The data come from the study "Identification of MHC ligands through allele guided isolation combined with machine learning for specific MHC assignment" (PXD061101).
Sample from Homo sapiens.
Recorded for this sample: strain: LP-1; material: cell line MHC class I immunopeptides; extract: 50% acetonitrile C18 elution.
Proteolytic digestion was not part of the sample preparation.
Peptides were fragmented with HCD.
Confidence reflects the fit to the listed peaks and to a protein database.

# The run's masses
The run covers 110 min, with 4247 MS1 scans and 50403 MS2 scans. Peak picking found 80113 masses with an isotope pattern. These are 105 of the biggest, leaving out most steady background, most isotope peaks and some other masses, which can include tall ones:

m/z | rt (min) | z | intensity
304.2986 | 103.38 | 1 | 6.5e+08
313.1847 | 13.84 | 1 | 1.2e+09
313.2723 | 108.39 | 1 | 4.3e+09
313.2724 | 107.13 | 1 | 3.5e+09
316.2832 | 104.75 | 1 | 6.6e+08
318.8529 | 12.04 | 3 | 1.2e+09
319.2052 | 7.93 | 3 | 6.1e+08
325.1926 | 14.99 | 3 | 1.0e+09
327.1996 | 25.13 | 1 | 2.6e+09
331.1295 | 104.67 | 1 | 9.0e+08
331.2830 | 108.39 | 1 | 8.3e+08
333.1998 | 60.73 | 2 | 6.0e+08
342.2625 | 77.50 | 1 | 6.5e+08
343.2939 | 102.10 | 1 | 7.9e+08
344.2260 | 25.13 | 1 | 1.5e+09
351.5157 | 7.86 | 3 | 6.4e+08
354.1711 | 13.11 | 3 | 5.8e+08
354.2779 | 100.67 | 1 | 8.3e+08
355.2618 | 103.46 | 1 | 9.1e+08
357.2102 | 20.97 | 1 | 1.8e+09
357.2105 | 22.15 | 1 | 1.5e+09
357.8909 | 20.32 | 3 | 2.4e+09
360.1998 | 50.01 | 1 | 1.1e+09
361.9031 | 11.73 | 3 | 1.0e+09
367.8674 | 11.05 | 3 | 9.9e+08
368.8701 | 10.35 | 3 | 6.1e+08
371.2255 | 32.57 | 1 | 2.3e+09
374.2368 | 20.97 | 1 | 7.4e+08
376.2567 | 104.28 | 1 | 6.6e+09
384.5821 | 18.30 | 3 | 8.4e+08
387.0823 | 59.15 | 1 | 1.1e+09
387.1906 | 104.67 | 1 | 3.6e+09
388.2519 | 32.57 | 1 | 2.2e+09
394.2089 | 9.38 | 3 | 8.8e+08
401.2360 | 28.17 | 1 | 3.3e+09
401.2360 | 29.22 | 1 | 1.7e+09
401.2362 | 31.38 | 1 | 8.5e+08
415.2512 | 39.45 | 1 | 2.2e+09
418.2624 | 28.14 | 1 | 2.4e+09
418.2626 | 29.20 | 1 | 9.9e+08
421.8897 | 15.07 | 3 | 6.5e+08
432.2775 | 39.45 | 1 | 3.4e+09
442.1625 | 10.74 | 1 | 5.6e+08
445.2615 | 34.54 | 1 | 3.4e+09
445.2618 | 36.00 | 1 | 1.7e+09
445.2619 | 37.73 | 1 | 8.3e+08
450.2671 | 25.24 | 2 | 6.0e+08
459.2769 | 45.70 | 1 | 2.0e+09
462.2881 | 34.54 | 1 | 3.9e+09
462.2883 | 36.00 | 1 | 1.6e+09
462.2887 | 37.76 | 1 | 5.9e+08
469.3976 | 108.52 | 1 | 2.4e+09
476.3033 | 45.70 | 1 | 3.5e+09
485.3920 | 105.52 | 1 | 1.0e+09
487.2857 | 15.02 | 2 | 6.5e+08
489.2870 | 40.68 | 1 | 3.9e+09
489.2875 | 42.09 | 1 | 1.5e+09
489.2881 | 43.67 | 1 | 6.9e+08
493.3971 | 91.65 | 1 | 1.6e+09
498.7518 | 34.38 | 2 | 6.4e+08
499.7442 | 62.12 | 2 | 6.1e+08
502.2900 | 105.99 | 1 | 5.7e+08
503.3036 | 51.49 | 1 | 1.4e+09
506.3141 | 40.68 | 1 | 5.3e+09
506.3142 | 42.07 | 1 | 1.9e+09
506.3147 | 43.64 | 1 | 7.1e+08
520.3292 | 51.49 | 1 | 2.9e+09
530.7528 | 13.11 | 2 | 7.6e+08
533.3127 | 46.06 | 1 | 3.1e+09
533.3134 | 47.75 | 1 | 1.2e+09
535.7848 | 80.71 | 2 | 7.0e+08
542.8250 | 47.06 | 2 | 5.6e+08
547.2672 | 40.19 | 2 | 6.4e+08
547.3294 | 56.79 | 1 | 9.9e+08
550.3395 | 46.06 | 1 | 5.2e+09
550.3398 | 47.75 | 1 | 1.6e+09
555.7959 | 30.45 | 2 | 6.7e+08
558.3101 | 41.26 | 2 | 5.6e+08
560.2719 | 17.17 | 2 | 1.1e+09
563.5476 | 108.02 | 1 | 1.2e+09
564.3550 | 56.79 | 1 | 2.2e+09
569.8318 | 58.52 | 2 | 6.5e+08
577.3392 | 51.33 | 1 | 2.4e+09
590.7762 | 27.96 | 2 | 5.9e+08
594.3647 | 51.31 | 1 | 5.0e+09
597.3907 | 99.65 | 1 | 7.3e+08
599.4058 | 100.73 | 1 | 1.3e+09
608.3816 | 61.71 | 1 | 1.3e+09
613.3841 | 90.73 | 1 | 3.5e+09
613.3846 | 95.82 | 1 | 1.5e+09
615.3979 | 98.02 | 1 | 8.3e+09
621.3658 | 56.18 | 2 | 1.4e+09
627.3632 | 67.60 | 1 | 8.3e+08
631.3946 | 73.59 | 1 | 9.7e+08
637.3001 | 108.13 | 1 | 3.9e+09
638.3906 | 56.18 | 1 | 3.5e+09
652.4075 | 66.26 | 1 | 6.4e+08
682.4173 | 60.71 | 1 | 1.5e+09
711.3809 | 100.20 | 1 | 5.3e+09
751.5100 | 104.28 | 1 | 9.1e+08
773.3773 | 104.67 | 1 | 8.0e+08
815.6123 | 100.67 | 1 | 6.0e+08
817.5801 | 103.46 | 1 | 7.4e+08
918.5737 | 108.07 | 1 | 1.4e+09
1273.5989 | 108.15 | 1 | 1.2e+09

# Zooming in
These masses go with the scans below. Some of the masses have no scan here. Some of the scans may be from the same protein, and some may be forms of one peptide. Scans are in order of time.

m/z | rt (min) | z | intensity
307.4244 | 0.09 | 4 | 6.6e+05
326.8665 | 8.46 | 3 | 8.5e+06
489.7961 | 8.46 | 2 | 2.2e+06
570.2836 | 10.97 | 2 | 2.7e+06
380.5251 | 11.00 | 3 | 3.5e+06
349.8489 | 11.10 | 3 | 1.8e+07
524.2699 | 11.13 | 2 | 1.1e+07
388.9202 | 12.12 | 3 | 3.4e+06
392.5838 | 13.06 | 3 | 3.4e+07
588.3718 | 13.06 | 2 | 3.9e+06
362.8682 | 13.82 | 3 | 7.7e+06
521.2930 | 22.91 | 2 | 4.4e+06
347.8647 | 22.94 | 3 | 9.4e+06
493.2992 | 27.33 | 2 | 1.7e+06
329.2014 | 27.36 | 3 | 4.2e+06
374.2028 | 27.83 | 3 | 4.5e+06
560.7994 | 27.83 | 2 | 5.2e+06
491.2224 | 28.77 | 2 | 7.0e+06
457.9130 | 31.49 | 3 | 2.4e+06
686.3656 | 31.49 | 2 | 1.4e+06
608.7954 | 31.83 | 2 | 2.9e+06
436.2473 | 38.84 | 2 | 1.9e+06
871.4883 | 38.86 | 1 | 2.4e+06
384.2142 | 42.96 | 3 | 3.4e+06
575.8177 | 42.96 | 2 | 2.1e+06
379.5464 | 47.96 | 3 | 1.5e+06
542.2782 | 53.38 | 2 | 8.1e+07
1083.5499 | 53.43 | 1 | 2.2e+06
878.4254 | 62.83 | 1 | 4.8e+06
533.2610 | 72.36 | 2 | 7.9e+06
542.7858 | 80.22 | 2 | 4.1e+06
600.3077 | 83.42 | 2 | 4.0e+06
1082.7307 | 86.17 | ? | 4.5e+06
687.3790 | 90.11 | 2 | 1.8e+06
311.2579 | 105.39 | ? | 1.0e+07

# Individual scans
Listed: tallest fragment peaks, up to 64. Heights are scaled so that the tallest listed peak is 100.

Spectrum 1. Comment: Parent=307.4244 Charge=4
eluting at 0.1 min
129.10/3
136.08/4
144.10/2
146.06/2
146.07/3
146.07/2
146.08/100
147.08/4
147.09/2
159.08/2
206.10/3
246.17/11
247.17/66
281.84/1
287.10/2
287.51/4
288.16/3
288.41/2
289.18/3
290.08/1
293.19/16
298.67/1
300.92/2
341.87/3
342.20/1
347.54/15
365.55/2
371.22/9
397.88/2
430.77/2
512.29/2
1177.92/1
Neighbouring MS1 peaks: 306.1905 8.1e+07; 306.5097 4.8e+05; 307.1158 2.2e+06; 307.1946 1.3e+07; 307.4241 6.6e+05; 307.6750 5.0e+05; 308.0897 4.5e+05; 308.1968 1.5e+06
Sequence: unassigned

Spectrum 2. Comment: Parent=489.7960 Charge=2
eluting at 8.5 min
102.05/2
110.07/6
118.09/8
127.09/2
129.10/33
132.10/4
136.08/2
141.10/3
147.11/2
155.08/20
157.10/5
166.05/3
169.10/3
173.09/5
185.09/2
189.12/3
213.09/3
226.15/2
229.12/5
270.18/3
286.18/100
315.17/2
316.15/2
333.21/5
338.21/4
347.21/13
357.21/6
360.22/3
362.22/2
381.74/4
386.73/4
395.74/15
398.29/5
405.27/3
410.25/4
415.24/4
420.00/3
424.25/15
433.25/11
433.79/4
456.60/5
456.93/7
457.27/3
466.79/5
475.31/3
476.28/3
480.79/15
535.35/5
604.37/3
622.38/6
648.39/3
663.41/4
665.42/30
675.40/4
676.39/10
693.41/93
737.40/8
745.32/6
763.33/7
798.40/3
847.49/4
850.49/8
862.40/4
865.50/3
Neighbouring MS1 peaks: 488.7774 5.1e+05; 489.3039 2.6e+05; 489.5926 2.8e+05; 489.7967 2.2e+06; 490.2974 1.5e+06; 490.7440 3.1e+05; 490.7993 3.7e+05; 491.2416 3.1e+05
Sequence: KLRHSAPGL (99%)
From: Peptidyl-prolyl cis-trans isomerase H (PPIH, O43447)
Ions assigned: {"Imm-H": 110.07, "int. PG-CO": 127.09, "y1+": 132.10, "int. AP-CO": 141.10, "int. PG": 155.08, "int. AP": 169.10, "y2+": 189.12, "y3+": 286.18, "b6-H2O++": 338.21, "b6++": 347.21, "y4+": 357.21, "b7-H2O++": 386.73, "b7++": 395.74, "b3+": 398.29, "b8-H2O++": 415.24, "b8++": 424.25, "parent-H2O++": 480.79, "b4+": 535.35, "b5-H2O+": 604.37, "b5+": 622.38, "a6+": 665.42, "b6-H2O+": 675.40, "b6-NH3+": 676.39, "b6+": 693.41, "y7+": 737.40, "b8+": 847.49, "y8+": 850.49}

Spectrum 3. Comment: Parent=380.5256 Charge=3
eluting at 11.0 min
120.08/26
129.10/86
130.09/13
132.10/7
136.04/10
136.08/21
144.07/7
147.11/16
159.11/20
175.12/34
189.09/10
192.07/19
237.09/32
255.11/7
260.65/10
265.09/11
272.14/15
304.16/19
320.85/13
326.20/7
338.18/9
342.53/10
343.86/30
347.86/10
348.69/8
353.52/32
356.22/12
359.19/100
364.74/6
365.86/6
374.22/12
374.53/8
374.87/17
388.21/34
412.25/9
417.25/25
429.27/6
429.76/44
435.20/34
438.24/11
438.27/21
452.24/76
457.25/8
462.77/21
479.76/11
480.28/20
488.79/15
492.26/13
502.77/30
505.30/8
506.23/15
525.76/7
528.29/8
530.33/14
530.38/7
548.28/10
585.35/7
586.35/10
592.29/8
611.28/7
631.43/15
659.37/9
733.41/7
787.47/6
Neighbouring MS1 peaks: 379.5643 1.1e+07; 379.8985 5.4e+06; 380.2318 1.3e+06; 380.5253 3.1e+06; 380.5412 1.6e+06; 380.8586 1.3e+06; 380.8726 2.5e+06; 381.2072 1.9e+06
Sequence: DRYLARQM(ox)A (99%)
From: Nuclear speckle splicing regulatory protein 1 (NSRP1, Q9H0G5)
Ions assigned: {"Imm-Y": 136.08, "y2+": 237.09, "b2-NH3+": 255.11, "b2+": 272.14, "parent-CH4SO+++": 359.19, "b6++": 388.21, "b3+": 435.20, "b7++": 452.24, "y4-CH4SO+": 457.25, "b8++": 525.76, "y5-CH4SO+": 528.29, "b4+": 548.28, "y5+": 592.29}

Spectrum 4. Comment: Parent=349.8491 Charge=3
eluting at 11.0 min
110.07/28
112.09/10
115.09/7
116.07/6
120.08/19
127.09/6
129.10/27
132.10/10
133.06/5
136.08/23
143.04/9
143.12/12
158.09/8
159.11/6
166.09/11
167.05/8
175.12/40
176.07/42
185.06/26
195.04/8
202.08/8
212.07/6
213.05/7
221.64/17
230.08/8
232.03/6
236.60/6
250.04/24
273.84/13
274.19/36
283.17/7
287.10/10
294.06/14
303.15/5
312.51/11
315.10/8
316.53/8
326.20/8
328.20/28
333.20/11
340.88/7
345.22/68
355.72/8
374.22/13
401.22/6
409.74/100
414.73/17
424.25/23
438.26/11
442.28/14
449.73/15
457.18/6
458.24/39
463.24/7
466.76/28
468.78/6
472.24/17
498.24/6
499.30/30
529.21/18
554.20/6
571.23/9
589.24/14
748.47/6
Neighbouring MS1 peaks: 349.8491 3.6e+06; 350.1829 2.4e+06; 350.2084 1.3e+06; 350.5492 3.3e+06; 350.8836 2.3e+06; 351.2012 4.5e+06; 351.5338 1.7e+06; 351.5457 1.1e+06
Sequence: DNYRGPAVR (99%)
From: Coatomer subunit gamma-1 (COPG1, Q9Y678)
Ions assigned: {"Imm-R-NH3": 112.09, "Imm-Y": 136.08, "y1-NH3+": 158.09, "y1+": 175.12, "a2+": 202.08, "b2-H2O+": 212.07, "b2-NH3+": 213.05, "y4++": 221.64, "b2+": 230.08, "y2+": 274.19, "y6++": 328.20, "y3+": 345.22, "y7-NH3++": 401.22, "y7++": 409.74, "y4+": 442.28, "y8-NH3++": 458.24, "y8++": 466.76, "y5+": 499.30, "b5-NH3+": 589.24}

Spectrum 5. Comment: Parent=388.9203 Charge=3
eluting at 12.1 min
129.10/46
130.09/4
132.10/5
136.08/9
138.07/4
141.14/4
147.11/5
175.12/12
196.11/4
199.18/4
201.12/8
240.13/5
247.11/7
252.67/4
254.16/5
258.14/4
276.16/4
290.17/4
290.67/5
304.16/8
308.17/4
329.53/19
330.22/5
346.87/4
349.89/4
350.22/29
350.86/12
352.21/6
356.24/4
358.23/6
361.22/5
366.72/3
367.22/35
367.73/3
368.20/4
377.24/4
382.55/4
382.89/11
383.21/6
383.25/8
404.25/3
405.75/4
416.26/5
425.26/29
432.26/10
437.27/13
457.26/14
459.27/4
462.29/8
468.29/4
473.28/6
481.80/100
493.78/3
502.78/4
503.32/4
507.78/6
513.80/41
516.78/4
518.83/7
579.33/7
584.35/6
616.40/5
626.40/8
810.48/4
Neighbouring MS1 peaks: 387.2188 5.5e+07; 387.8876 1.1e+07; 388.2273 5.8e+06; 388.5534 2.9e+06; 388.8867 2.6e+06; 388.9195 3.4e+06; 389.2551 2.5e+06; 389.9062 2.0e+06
Sequence: KLLGHLVKEK (90%)
From: Aspartate--tRNA ligase, cytoplasmic (DARS1, P14868)
Ions assigned: {"y1-H2O+": 129.10, "y1-NH3+": 130.09, "y1+": 147.11, "y2-H2O+": 258.14, "y2+": 276.16, "y6++": 377.24, "parent-NH3+++": 383.25, "y3+": 404.25, "y7++": 405.75, "y8++": 462.29, "y4+": 503.32, "y9++": 518.83, "y5+": 616.40, "y7+": 810.48}

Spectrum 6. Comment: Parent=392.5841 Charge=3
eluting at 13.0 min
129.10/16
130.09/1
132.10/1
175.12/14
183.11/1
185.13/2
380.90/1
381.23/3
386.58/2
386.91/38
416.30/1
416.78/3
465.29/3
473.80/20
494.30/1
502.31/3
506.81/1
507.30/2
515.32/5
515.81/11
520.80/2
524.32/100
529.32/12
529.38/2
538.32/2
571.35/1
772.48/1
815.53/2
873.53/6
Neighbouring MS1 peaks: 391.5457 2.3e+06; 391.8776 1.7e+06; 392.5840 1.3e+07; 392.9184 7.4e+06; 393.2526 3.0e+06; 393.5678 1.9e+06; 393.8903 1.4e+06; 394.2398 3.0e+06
Sequence: KTNFRLLKR (99%)
From: DNA dC->dU-editing enzyme APOBEC-3C (APOBEC3C, Q9NRW3)
Ions assigned: {"y1+": 175.12, "parent-H2O+++": 386.58, "parent-NH3+++": 386.91, "y3+": 416.30, "y6++": 416.78, "y7-NH3++": 465.29, "y7++": 473.80, "y8-H2O++": 515.32, "y8-NH3++": 515.81, "y8++": 524.32, "y4+": 529.38, "y6-NH3+": 815.53, "b7+": 873.53}

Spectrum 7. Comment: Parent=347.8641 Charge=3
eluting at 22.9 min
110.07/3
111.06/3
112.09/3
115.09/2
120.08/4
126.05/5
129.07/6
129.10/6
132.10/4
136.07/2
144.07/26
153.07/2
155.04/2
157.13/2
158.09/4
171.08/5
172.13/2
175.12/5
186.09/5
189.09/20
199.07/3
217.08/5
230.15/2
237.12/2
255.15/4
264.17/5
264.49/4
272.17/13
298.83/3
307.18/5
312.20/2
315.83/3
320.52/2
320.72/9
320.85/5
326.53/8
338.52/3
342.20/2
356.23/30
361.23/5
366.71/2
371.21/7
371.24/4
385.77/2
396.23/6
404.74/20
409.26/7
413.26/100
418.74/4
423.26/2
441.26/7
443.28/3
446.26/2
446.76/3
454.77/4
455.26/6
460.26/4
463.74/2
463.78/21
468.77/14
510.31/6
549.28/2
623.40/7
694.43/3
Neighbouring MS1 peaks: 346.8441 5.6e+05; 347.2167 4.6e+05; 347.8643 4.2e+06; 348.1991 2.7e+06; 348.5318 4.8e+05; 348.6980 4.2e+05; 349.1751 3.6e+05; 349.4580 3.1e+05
Sequence: DTNALRVPR (99%)
From: Actin-like protein 6A (ACTL6A, O96019)
Ions assigned: {"Imm-R-NH3": 112.09, "y1-NH3+": 158.09, "y1+": 175.12, "int. NA": 186.09, "a2+": 189.09, "b2-H2O+": 199.07, "b2+": 217.08, "y2-NH3+": 255.15, "y4++": 264.17, "y2+": 272.17, "y5-NH3++": 312.20, "y5++": 320.72, "y6++": 356.23, "y3+": 371.24, "y7-NH3++": 404.74, "y7++": 413.26, "y8-H2O++": 454.77, "y8++": 463.78, "y4-NH3+": 510.31, "y5-NH3+": 623.40, "y6-NH3+": 694.43}

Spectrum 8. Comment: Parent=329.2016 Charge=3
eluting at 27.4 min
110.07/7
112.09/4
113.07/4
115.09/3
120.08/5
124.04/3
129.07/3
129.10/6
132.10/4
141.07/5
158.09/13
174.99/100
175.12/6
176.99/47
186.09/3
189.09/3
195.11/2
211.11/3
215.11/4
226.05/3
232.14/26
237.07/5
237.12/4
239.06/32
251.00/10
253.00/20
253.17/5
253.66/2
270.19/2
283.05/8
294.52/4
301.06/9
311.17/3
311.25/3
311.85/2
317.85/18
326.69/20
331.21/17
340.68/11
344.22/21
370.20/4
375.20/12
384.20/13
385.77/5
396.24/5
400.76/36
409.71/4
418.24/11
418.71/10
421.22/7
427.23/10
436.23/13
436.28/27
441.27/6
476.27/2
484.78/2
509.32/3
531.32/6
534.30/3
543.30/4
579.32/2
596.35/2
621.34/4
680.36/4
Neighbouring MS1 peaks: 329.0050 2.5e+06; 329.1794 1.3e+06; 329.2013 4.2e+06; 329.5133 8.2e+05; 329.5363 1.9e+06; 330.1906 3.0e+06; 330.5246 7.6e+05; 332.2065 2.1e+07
Sequence: NALRLSVGR (99%)
From: Selenocysteine lyase (SCLY, Q96I15)
Ions assigned: {"Imm-R-NH3": 112.09, "a2+": 158.09, "y1+": 175.12, "b2+": 186.09, "y2-NH3+": 215.11, "y2+": 232.14, "y3+": 331.21, "y6++": 344.22, "y7++": 400.76, "y4+": 418.24, "y8++": 436.28, "y5+": 531.32}

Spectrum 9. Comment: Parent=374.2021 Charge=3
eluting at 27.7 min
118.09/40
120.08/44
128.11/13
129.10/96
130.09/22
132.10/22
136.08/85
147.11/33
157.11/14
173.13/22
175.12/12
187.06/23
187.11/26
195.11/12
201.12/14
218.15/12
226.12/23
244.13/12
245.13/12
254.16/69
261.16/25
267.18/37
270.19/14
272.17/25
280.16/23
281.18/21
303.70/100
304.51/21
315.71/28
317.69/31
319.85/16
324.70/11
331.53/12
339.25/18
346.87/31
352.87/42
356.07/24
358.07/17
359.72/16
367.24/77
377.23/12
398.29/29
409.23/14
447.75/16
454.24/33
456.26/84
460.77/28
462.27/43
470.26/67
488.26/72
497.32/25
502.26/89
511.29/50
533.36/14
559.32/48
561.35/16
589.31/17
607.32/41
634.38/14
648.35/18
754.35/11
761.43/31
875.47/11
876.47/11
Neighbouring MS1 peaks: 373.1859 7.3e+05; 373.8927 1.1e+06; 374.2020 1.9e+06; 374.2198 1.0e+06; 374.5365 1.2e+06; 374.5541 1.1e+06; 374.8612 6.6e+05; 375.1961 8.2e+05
Sequence: RPIM(ox)FRGEV (99%)
From: Ras GTPase-activating protein-binding protein 1 (G3BP1, Q13283)
Ions assigned: {"y1+": 118.09, "Imm-F": 120.08, "b3-H2O++": 175.12, "b2+": 254.16, "a3+": 339.25, "parent-CH4SO+++": 352.87, "b3+": 367.24, "b6++": 409.23, "b8++": 502.26, "y5-H2O+": 589.31, "y5+": 607.32, "y6+": 754.35}

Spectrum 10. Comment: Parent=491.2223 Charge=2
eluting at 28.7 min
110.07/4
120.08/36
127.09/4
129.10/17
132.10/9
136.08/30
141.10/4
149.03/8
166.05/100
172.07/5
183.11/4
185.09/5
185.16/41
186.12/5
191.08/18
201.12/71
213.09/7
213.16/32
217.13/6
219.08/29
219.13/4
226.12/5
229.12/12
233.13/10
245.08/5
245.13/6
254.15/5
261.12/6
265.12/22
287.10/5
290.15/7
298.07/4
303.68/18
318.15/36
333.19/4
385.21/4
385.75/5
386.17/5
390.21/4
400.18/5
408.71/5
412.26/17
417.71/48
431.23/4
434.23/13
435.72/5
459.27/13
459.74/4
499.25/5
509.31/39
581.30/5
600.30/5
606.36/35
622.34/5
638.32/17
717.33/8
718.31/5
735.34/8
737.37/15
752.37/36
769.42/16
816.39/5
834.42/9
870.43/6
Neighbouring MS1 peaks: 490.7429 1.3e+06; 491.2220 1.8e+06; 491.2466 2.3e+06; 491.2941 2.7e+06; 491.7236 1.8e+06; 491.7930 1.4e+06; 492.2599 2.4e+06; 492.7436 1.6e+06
Sequence: not identified

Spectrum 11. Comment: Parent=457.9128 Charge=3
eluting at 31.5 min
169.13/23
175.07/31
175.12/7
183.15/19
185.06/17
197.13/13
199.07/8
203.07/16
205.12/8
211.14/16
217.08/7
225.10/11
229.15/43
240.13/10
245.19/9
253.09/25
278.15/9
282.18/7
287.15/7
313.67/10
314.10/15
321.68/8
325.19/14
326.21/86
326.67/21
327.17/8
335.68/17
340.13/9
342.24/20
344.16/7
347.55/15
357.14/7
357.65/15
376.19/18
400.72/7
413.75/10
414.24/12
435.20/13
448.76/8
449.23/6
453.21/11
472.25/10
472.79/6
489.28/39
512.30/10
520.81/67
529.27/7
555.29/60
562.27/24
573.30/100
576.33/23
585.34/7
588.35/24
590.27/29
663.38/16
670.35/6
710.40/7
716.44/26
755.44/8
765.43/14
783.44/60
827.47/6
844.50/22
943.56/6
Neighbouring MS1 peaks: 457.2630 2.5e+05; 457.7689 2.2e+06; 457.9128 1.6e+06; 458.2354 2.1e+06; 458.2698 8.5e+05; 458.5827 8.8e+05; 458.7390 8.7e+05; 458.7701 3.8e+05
Sequence: DSEPVQKVLSNR (99%)
From: Ras GTPase-activating protein-binding protein 1 (G3BP1, Q13283)
Ions assigned: {"a2+": 175.07, "y1+": 175.12, "b2-H2O+": 185.06, "b2+": 203.07, "b3-H2O+": 314.10, "int. PVQ": 325.19, "y9+++": 347.55, "y3+": 376.19, "y7-H2O++": 413.75, "y7-NH3++": 414.24, "y4-NH3+": 472.25, "y4+": 489.28, "y9-NH3++": 512.30, "y9++": 520.81, "y10-H2O++": 576.33, "y10++": 585.34, "y5+": 588.35, "y6+": 716.44, "y7-NH3+": 827.47, "y7+": 844.50, "y8+": 943.56}

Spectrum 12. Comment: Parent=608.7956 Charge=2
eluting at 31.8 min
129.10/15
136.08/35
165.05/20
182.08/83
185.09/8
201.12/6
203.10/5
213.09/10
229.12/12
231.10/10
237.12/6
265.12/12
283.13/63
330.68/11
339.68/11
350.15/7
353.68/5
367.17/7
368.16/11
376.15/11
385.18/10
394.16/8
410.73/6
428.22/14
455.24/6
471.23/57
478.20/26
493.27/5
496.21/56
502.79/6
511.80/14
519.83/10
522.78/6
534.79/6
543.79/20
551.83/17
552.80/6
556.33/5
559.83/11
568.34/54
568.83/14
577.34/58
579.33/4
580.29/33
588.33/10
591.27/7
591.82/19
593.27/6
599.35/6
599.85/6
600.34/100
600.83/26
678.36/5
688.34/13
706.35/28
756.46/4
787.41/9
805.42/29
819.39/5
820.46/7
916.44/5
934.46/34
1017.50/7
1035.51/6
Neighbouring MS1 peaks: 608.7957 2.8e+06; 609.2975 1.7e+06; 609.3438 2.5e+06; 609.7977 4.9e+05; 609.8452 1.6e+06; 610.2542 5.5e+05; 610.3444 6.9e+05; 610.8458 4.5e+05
Sequence: ETHQPIVETY (99%)
From: Conserved oligomeric Golgi complex subunit 4 (COG4, Q9H9E3)
Ions assigned: {"Imm-Y": 136.08, "y1+": 182.08, "int. VE-CO": 201.12, "a2+": 203.10, "b2-H2O+": 213.09, "int. VE": 229.12, "b2+": 231.10, "y2-H2O+": 265.12, "y2+": 283.13, "b3-H2O+": 350.15, "b6++": 353.68, "int. THQ": 367.17, "b3+": 368.16, "y3-H2O+": 394.16, "b4-H2O+": 478.20, "b4+": 496.21, "b5+": 593.27, "a6+": 678.36, "b6-H2O+": 688.34, "b6+": 706.35, "b7-H2O+": 787.41, "b7+": 805.42, "b8-H2O+": 916.44, "b8+": 934.46, "b9-H2O+": 1017.50, "b9+": 1035.51}

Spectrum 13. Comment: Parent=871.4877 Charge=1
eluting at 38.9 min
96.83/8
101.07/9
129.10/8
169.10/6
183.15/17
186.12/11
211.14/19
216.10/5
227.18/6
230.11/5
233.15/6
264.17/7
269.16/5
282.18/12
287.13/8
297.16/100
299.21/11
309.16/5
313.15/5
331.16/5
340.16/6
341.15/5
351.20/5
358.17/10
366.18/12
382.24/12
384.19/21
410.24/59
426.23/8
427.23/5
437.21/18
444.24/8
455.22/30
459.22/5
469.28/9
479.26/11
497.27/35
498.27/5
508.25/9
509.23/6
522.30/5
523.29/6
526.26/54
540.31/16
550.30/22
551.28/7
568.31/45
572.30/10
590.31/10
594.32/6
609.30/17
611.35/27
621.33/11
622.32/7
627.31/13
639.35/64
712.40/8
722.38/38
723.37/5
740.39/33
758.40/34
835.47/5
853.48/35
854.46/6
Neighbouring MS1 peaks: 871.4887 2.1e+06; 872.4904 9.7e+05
Sequence: LPAQSAATL (99%)
From: Spectrin beta chain, non-erythrocytic 1 (SPTBN1, Q01082)
Ions assigned: {"Imm-Q": 101.07, "int. PA": 169.10, "a2+": 183.15, "b2+": 211.14, "int. QS": 216.10, "int. SAA": 230.11, "y2+": 233.15, "b3+": 282.18, "int. AQS": 287.13, "int. PAQ": 297.16, "int. SAAT": 331.16, "int. AQSA": 358.17, "a4+": 382.24, "int. PAQS": 384.19, "b4+": 410.24, "y5-H2O+": 444.24, "int. PAQSA": 455.22, "a5+": 469.28, "b5-H2O+": 479.26, "b5+": 497.27, "int. PAQSAA": 526.26, "a6+": 540.31, "b6-H2O+": 550.30, "b6-NH3+": 551.28, "b6+": 568.31, "y6-H2O+": 572.30, "y6+": 590.31, "a7+": 611.35, "b7-H2O+": 621.33, "b7-NH3+": 622.32, "b7+": 639.35, "a8+": 712.40, "b8-H2O+": 722.38, "b8-NH3+": 723.37, "b8+": 740.39, "y8+": 758.40, "parent-H2O+": 853.48, "parent-NH3+": 854.46}

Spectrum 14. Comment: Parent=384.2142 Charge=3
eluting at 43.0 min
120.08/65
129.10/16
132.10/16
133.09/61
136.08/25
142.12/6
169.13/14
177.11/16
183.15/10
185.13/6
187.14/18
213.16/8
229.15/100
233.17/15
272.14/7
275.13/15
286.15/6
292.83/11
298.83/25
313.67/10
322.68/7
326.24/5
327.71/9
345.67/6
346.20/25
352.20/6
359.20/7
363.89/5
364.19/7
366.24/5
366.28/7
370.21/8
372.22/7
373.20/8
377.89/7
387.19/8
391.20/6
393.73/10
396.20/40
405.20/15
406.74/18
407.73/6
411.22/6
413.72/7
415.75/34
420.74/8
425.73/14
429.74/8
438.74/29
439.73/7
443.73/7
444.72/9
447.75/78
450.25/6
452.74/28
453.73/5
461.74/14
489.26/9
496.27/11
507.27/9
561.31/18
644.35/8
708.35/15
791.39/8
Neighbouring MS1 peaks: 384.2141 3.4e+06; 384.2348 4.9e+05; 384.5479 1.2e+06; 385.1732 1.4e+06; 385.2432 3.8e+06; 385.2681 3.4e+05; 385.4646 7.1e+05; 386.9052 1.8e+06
Sequence: ERFKM(ox)TIPL (99%)
From: Lon protease homolog 2, peroxisomal (LONP2, Q86WA8)
Ions assigned: {"Imm-F": 120.08, "y1+": 132.10, "y2+": 229.15, "b2+": 286.15, "b5-H2O++": 345.67, "b6-H2O++": 396.20, "b6++": 405.20, "b7-H2O++": 452.74, "b7++": 461.74, "b4+": 561.31, "b5-CH4SO+": 644.35, "b5+": 708.35, "b6-H2O+": 791.39}

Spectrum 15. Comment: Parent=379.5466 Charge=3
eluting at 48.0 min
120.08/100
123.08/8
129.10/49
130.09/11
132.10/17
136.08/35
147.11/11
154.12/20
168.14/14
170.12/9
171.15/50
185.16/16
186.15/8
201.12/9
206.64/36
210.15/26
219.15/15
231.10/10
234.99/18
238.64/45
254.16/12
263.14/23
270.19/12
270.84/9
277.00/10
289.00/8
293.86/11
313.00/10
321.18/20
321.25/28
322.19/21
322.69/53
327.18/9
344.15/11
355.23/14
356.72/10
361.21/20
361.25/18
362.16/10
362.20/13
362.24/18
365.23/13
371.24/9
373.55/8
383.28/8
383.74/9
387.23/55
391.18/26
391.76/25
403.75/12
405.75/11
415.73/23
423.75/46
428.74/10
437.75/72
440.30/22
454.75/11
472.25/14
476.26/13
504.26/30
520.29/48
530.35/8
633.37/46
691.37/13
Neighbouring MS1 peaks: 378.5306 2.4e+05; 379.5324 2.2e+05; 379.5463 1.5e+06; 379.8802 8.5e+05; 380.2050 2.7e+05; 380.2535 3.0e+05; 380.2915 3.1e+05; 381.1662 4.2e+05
Sequence: M(ox)RSLLRTPF (99%)
From: Multiple coagulation factor deficiency protein 2 (MCFD2, Q8NI22)
Ions assigned: {"Imm-F": 120.08, "y2+": 263.14, "b3-CH4SO+": 327.18, "int. LRT": 371.24, "int. LLR": 383.28, "b6++": 387.23, "b3+": 391.18, "b7-H2O++": 428.74, "b7++": 437.75, "a4+": 476.26, "b4+": 504.26, "y4+": 520.29, "y5+": 633.37}

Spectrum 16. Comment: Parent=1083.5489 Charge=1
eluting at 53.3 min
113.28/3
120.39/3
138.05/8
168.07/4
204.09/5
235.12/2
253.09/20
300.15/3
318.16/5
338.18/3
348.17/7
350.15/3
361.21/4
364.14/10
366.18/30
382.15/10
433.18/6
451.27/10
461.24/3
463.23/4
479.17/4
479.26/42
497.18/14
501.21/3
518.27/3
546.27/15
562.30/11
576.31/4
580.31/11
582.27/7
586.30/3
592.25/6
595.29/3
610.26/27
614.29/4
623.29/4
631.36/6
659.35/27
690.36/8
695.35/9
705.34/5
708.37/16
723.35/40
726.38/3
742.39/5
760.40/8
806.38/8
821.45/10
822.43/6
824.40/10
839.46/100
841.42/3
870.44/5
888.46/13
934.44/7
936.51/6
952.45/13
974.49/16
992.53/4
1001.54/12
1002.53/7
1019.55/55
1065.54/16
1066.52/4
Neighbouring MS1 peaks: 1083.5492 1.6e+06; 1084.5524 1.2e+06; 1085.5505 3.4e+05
Sequence: M(ox)PHDLITQL (99%)
From: Gamma-tubulin complex component 2 (TUBGCP2, Q9BSJ2)
Ions assigned: {"int. PH": 235.12, "int. HD": 253.09, "b3-CH4SO+": 318.16, "int. PHD": 350.15, "y3+": 361.21, "int. HDL": 366.18, "b3+": 382.15, "b4-CH4SO+": 433.18, "int. PHDL": 463.23, "b4-H2O+": 479.17, "int. HDLI": 479.26, "b4+": 497.18, "b5-CH4SO+": 546.27, "int. PHDLI": 576.31, "a5+": 582.27, "b5-H2O+": 592.25, "b5+": 610.26, "b6-CH4SO+": 659.35, "a6+": 695.35, "b6-H2O+": 705.34, "b6+": 723.35, "b7-CH4SO+": 760.40, "b7-H2O+": 806.38, "y7-H2O+": 821.45, "y7-NH3+": 822.43, "b7+": 824.40, "y7+": 839.46, "b8-CH4SO+": 888.46, "b8-H2O+": 934.44, "y8+": 936.51, "b8+": 952.45, "parent-CH4SO+": 1019.55, "parent-H2O+": 1065.54, "parent-NH3+": 1066.52}

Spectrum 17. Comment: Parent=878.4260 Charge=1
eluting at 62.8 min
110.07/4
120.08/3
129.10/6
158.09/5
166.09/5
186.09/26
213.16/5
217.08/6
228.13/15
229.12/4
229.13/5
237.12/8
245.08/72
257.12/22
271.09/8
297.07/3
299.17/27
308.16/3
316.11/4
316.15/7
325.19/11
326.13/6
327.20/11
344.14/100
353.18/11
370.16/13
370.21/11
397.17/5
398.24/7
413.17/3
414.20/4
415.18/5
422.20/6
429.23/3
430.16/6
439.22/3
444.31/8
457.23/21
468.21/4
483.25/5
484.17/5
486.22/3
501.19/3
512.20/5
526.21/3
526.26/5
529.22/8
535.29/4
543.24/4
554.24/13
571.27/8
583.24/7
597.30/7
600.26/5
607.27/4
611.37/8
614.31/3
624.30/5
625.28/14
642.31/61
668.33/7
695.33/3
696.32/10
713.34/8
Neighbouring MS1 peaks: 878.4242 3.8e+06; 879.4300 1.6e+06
Sequence: DEVLNAAF (99%)
From: Lon protease homolog 2, peroxisomal (LONP2, Q86WA8)
Ions assigned: {"Imm-F": 120.08, "int. NA-CO": 158.09, "y1+": 166.09, "int. NA": 186.09, "int. VL": 213.16, "a2+": 217.08, "int. LN": 228.13, "int. EV": 229.12, "y2+": 237.12, "b2+": 245.08, "int. NAA": 257.12, "int. LNA": 299.17, "y3+": 308.16, "a3+": 316.15, "int. VLN": 327.20, "b3+": 344.14, "int. LNAA": 370.21, "int. VLNA": 398.24, "y4+": 422.20, "a4+": 429.23, "b4-H2O+": 439.22, "b4+": 457.23, "y5+": 535.29, "b5-NH3+": 554.24, "b5+": 571.27, "a6+": 614.31, "b6-H2O+": 624.30, "b6-NH3+": 625.28, "b6+": 642.31, "b7-H2O+": 695.33, "b7-NH3+": 696.32, "b7+": 713.34}

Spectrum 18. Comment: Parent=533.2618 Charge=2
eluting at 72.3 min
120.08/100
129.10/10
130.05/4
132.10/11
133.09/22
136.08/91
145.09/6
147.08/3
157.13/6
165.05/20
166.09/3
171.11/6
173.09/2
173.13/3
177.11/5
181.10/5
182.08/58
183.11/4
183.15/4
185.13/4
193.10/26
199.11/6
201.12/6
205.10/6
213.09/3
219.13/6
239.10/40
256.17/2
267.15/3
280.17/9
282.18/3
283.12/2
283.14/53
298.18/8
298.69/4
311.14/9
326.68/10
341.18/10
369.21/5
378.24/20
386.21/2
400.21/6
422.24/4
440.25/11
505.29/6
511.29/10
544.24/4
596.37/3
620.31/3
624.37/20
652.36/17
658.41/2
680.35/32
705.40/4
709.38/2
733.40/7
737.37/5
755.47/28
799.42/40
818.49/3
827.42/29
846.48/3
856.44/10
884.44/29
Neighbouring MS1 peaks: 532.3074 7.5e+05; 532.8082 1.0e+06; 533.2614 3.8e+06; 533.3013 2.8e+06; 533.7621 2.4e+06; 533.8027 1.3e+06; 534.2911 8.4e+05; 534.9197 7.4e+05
Sequence: ATRGFFFGY (99%)
From: UDP-galactose translocator (SLC35A2, P78381)
Ions assigned: {"Imm-F": 120.08, "Imm-Y": 136.08, "b2+": 173.09, "y1+": 182.08, "int. GF": 205.10, "y2+": 239.10, "b4+": 386.21, "a6+": 652.36, "b6+": 680.35, "a7+": 799.42, "b7+": 827.42, "a8+": 856.44, "b8+": 884.44}

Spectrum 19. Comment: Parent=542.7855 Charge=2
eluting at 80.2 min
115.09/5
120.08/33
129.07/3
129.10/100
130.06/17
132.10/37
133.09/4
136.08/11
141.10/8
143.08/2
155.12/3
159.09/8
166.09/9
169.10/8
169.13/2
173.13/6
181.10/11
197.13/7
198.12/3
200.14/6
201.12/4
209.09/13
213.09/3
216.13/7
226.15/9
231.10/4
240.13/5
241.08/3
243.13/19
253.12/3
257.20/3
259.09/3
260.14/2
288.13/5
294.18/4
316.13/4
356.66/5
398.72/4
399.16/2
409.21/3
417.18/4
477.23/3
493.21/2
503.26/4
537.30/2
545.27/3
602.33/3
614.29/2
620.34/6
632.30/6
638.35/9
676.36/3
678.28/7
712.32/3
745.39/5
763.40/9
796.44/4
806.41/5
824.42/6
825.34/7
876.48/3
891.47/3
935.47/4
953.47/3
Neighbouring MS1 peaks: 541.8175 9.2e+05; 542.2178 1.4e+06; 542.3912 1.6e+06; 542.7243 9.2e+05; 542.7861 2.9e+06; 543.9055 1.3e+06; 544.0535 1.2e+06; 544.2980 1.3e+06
Sequence: (pyro)-QPLSKTWEL (99%)
From: E3 ubiquitin-protein ligase RING2 (RNF2, Q99496)
Ions assigned: {"y1+": 132.10, "Imm-W": 159.09, "a2+": 181.10, "b2+": 209.09, "y2-H2O+": 243.13, "a3+": 294.18, "int. TWE-H2O": 399.16, "b4+": 409.21, "int. TWE": 417.18, "int. SKTW": 503.26, "b5+": 537.30, "int. KTWE": 545.27, "b6-H2O+": 620.34, "b6+": 638.35, "y5+": 676.36, "y6-H2O+": 745.39, "y6+": 763.40, "a7+": 796.44, "b7-H2O+": 806.41, "b7+": 824.42, "y7+": 876.48, "b8+": 953.47}

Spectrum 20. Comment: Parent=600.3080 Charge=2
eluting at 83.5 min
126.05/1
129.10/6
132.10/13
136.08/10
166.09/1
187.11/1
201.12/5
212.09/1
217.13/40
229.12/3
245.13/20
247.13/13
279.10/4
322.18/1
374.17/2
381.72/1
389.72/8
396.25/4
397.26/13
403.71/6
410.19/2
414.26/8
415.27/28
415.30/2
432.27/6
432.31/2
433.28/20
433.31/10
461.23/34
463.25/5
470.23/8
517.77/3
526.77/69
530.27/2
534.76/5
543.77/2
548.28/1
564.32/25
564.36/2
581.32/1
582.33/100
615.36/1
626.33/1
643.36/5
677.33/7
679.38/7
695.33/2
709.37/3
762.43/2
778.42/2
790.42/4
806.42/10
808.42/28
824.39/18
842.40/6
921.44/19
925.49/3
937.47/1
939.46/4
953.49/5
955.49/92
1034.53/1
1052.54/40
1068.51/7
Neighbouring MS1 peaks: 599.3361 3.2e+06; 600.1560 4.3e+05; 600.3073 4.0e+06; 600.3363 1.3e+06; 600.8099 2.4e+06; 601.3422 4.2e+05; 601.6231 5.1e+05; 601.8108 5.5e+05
Sequence: FPFERLYDL (99%)
From: U5 small nuclear ribonucleoprotein 200 kDa helicase (SNRNP200, O75643)
Ions assigned: {"y1+": 132.10, "Imm-Y": 136.08, "a2+": 217.13, "y2-H2O+": 229.12, "b2+": 245.13, "y2+": 247.13, "int. YD": 279.10, "int. PFE": 374.17, "y3+": 410.19, "y8-H2O++": 517.77, "y8++": 526.77, "int. PFER": 530.27, "b8++": 534.76, "int. RLYD": 548.28, "int. PFERL": 643.36, "y5+": 679.38, "a6+": 762.43, "b6+": 790.42, "int. PFERLY": 806.42, "y6+": 808.42, "a7+": 925.49, "y7-H2O+": 937.47, "b7+": 953.49, "y7+": 955.49, "y8-H2O+": 1034.53, "y8+": 1052.54, "b8+": 1068.51}

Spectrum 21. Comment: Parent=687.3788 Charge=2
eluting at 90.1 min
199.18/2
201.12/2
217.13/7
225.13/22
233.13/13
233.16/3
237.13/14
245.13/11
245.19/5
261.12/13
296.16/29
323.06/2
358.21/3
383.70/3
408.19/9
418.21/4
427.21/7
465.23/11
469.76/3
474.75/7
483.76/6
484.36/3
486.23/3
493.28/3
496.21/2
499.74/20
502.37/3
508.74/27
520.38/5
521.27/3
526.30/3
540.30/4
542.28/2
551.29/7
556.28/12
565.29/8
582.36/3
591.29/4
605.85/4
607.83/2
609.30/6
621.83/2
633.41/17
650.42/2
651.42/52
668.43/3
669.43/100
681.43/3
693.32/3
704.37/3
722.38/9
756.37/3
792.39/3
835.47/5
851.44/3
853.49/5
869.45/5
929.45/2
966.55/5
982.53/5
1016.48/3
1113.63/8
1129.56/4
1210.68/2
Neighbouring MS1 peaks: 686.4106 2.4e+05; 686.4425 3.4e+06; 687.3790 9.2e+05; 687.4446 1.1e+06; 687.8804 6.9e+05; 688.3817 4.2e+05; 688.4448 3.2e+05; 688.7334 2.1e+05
Sequence: YPFIGDVHSLIL (99%)
From: TBC1 domain family member 5 (TBC1D5, Q92609)
Ions assigned: {"a2+": 233.13, "y2+": 245.19, "b2+": 261.12, "int. PFI": 358.21, "b3+": 408.19, "b8++": 465.23, "a4+": 493.28, "b9-H2O++": 499.74, "b9++": 508.74, "b4+": 521.27, "b10-H2O++": 556.28, "b10++": 565.29, "y5+": 582.36, "y11++": 605.85, "b11++": 621.83, "y6+": 681.43, "b6+": 693.32, "b7+": 792.39, "y8-H2O+": 835.47, "b8+": 929.45, "y9+": 966.55, "b9+": 1016.48, "y10+": 1113.63, "b10+": 1129.56, "y11+": 1210.68}

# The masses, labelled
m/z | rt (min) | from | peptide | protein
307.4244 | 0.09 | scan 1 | not assigned | -
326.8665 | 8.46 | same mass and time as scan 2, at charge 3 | KLRHSAPGL | PPIH
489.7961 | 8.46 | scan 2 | KLRHSAPGL | PPIH
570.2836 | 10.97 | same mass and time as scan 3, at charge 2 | DRYLARQM(ox)A | NSRP1
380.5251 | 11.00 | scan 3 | DRYLARQM(ox)A | NSRP1
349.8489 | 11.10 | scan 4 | DNYRGPAVR | COPG1
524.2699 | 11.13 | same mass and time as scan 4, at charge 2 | DNYRGPAVR | COPG1
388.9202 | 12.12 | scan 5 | KLLGHLVKEK | DARS1
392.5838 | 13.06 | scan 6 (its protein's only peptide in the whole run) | KTNFRLLKR | APOBEC3C (rests on one peptide)
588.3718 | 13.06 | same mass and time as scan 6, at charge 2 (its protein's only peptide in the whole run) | KTNFRLLKR | APOBEC3C (rests on one peptide)
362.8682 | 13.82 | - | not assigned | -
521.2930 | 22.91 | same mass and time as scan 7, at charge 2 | DTNALRVPR | ACTL6A
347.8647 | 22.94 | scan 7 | DTNALRVPR | ACTL6A
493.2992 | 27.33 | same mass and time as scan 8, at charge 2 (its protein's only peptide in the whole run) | NALRLSVGR | SCLY (rests on one peptide)
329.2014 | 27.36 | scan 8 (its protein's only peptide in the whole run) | NALRLSVGR | SCLY (rests on one peptide)
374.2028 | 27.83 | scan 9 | RPIM(ox)FRGEV | G3BP1
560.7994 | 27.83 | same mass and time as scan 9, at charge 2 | RPIM(ox)FRGEV | G3BP1
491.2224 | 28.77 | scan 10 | not assigned | -
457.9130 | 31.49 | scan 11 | DSEPVQKVLSNR | G3BP1
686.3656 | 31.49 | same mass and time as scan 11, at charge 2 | DSEPVQKVLSNR | G3BP1
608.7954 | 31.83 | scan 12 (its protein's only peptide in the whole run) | ETHQPIVETY | COG4 (rests on one peptide)
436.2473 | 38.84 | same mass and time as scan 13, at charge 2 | LPAQSAATL | SPTBN1
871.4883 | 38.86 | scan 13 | LPAQSAATL | SPTBN1
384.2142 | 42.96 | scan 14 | ERFKM(ox)TIPL | LONP2
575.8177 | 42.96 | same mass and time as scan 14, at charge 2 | ERFKM(ox)TIPL | LONP2
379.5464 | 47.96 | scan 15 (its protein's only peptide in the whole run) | M(ox)RSLLRTPF | MCFD2 (rests on one peptide)
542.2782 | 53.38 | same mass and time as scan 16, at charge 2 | M(ox)PHDLITQL | TUBGCP2
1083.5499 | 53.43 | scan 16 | M(ox)PHDLITQL | TUBGCP2
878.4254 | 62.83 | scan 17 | DEVLNAAF | LONP2
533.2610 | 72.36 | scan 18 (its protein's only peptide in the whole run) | ATRGFFFGY | SLC35A2 (rests on one peptide)
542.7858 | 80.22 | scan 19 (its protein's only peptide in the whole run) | (pyro)-QPLSKTWEL | RNF2 (rests on one peptide)
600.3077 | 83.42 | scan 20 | FPFERLYDL | SNRNP200
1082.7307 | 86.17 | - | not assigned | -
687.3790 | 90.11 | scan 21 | YPFIGDVHSLIL | TBC1D5
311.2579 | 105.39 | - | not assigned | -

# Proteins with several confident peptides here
- Scans 9 and 11: 2 peptides of Ras GTPase-activating protein-binding protein 1 (G3BP1, Q13283). These scans cover residues 387-406 of its 466 residues.
- Scans 14 and 17: 2 peptides of Lon protease homolog 2, peroxisomal (LONP2, Q86WA8). These scans cover residues 209-217 and 828-835 of its 852 residues.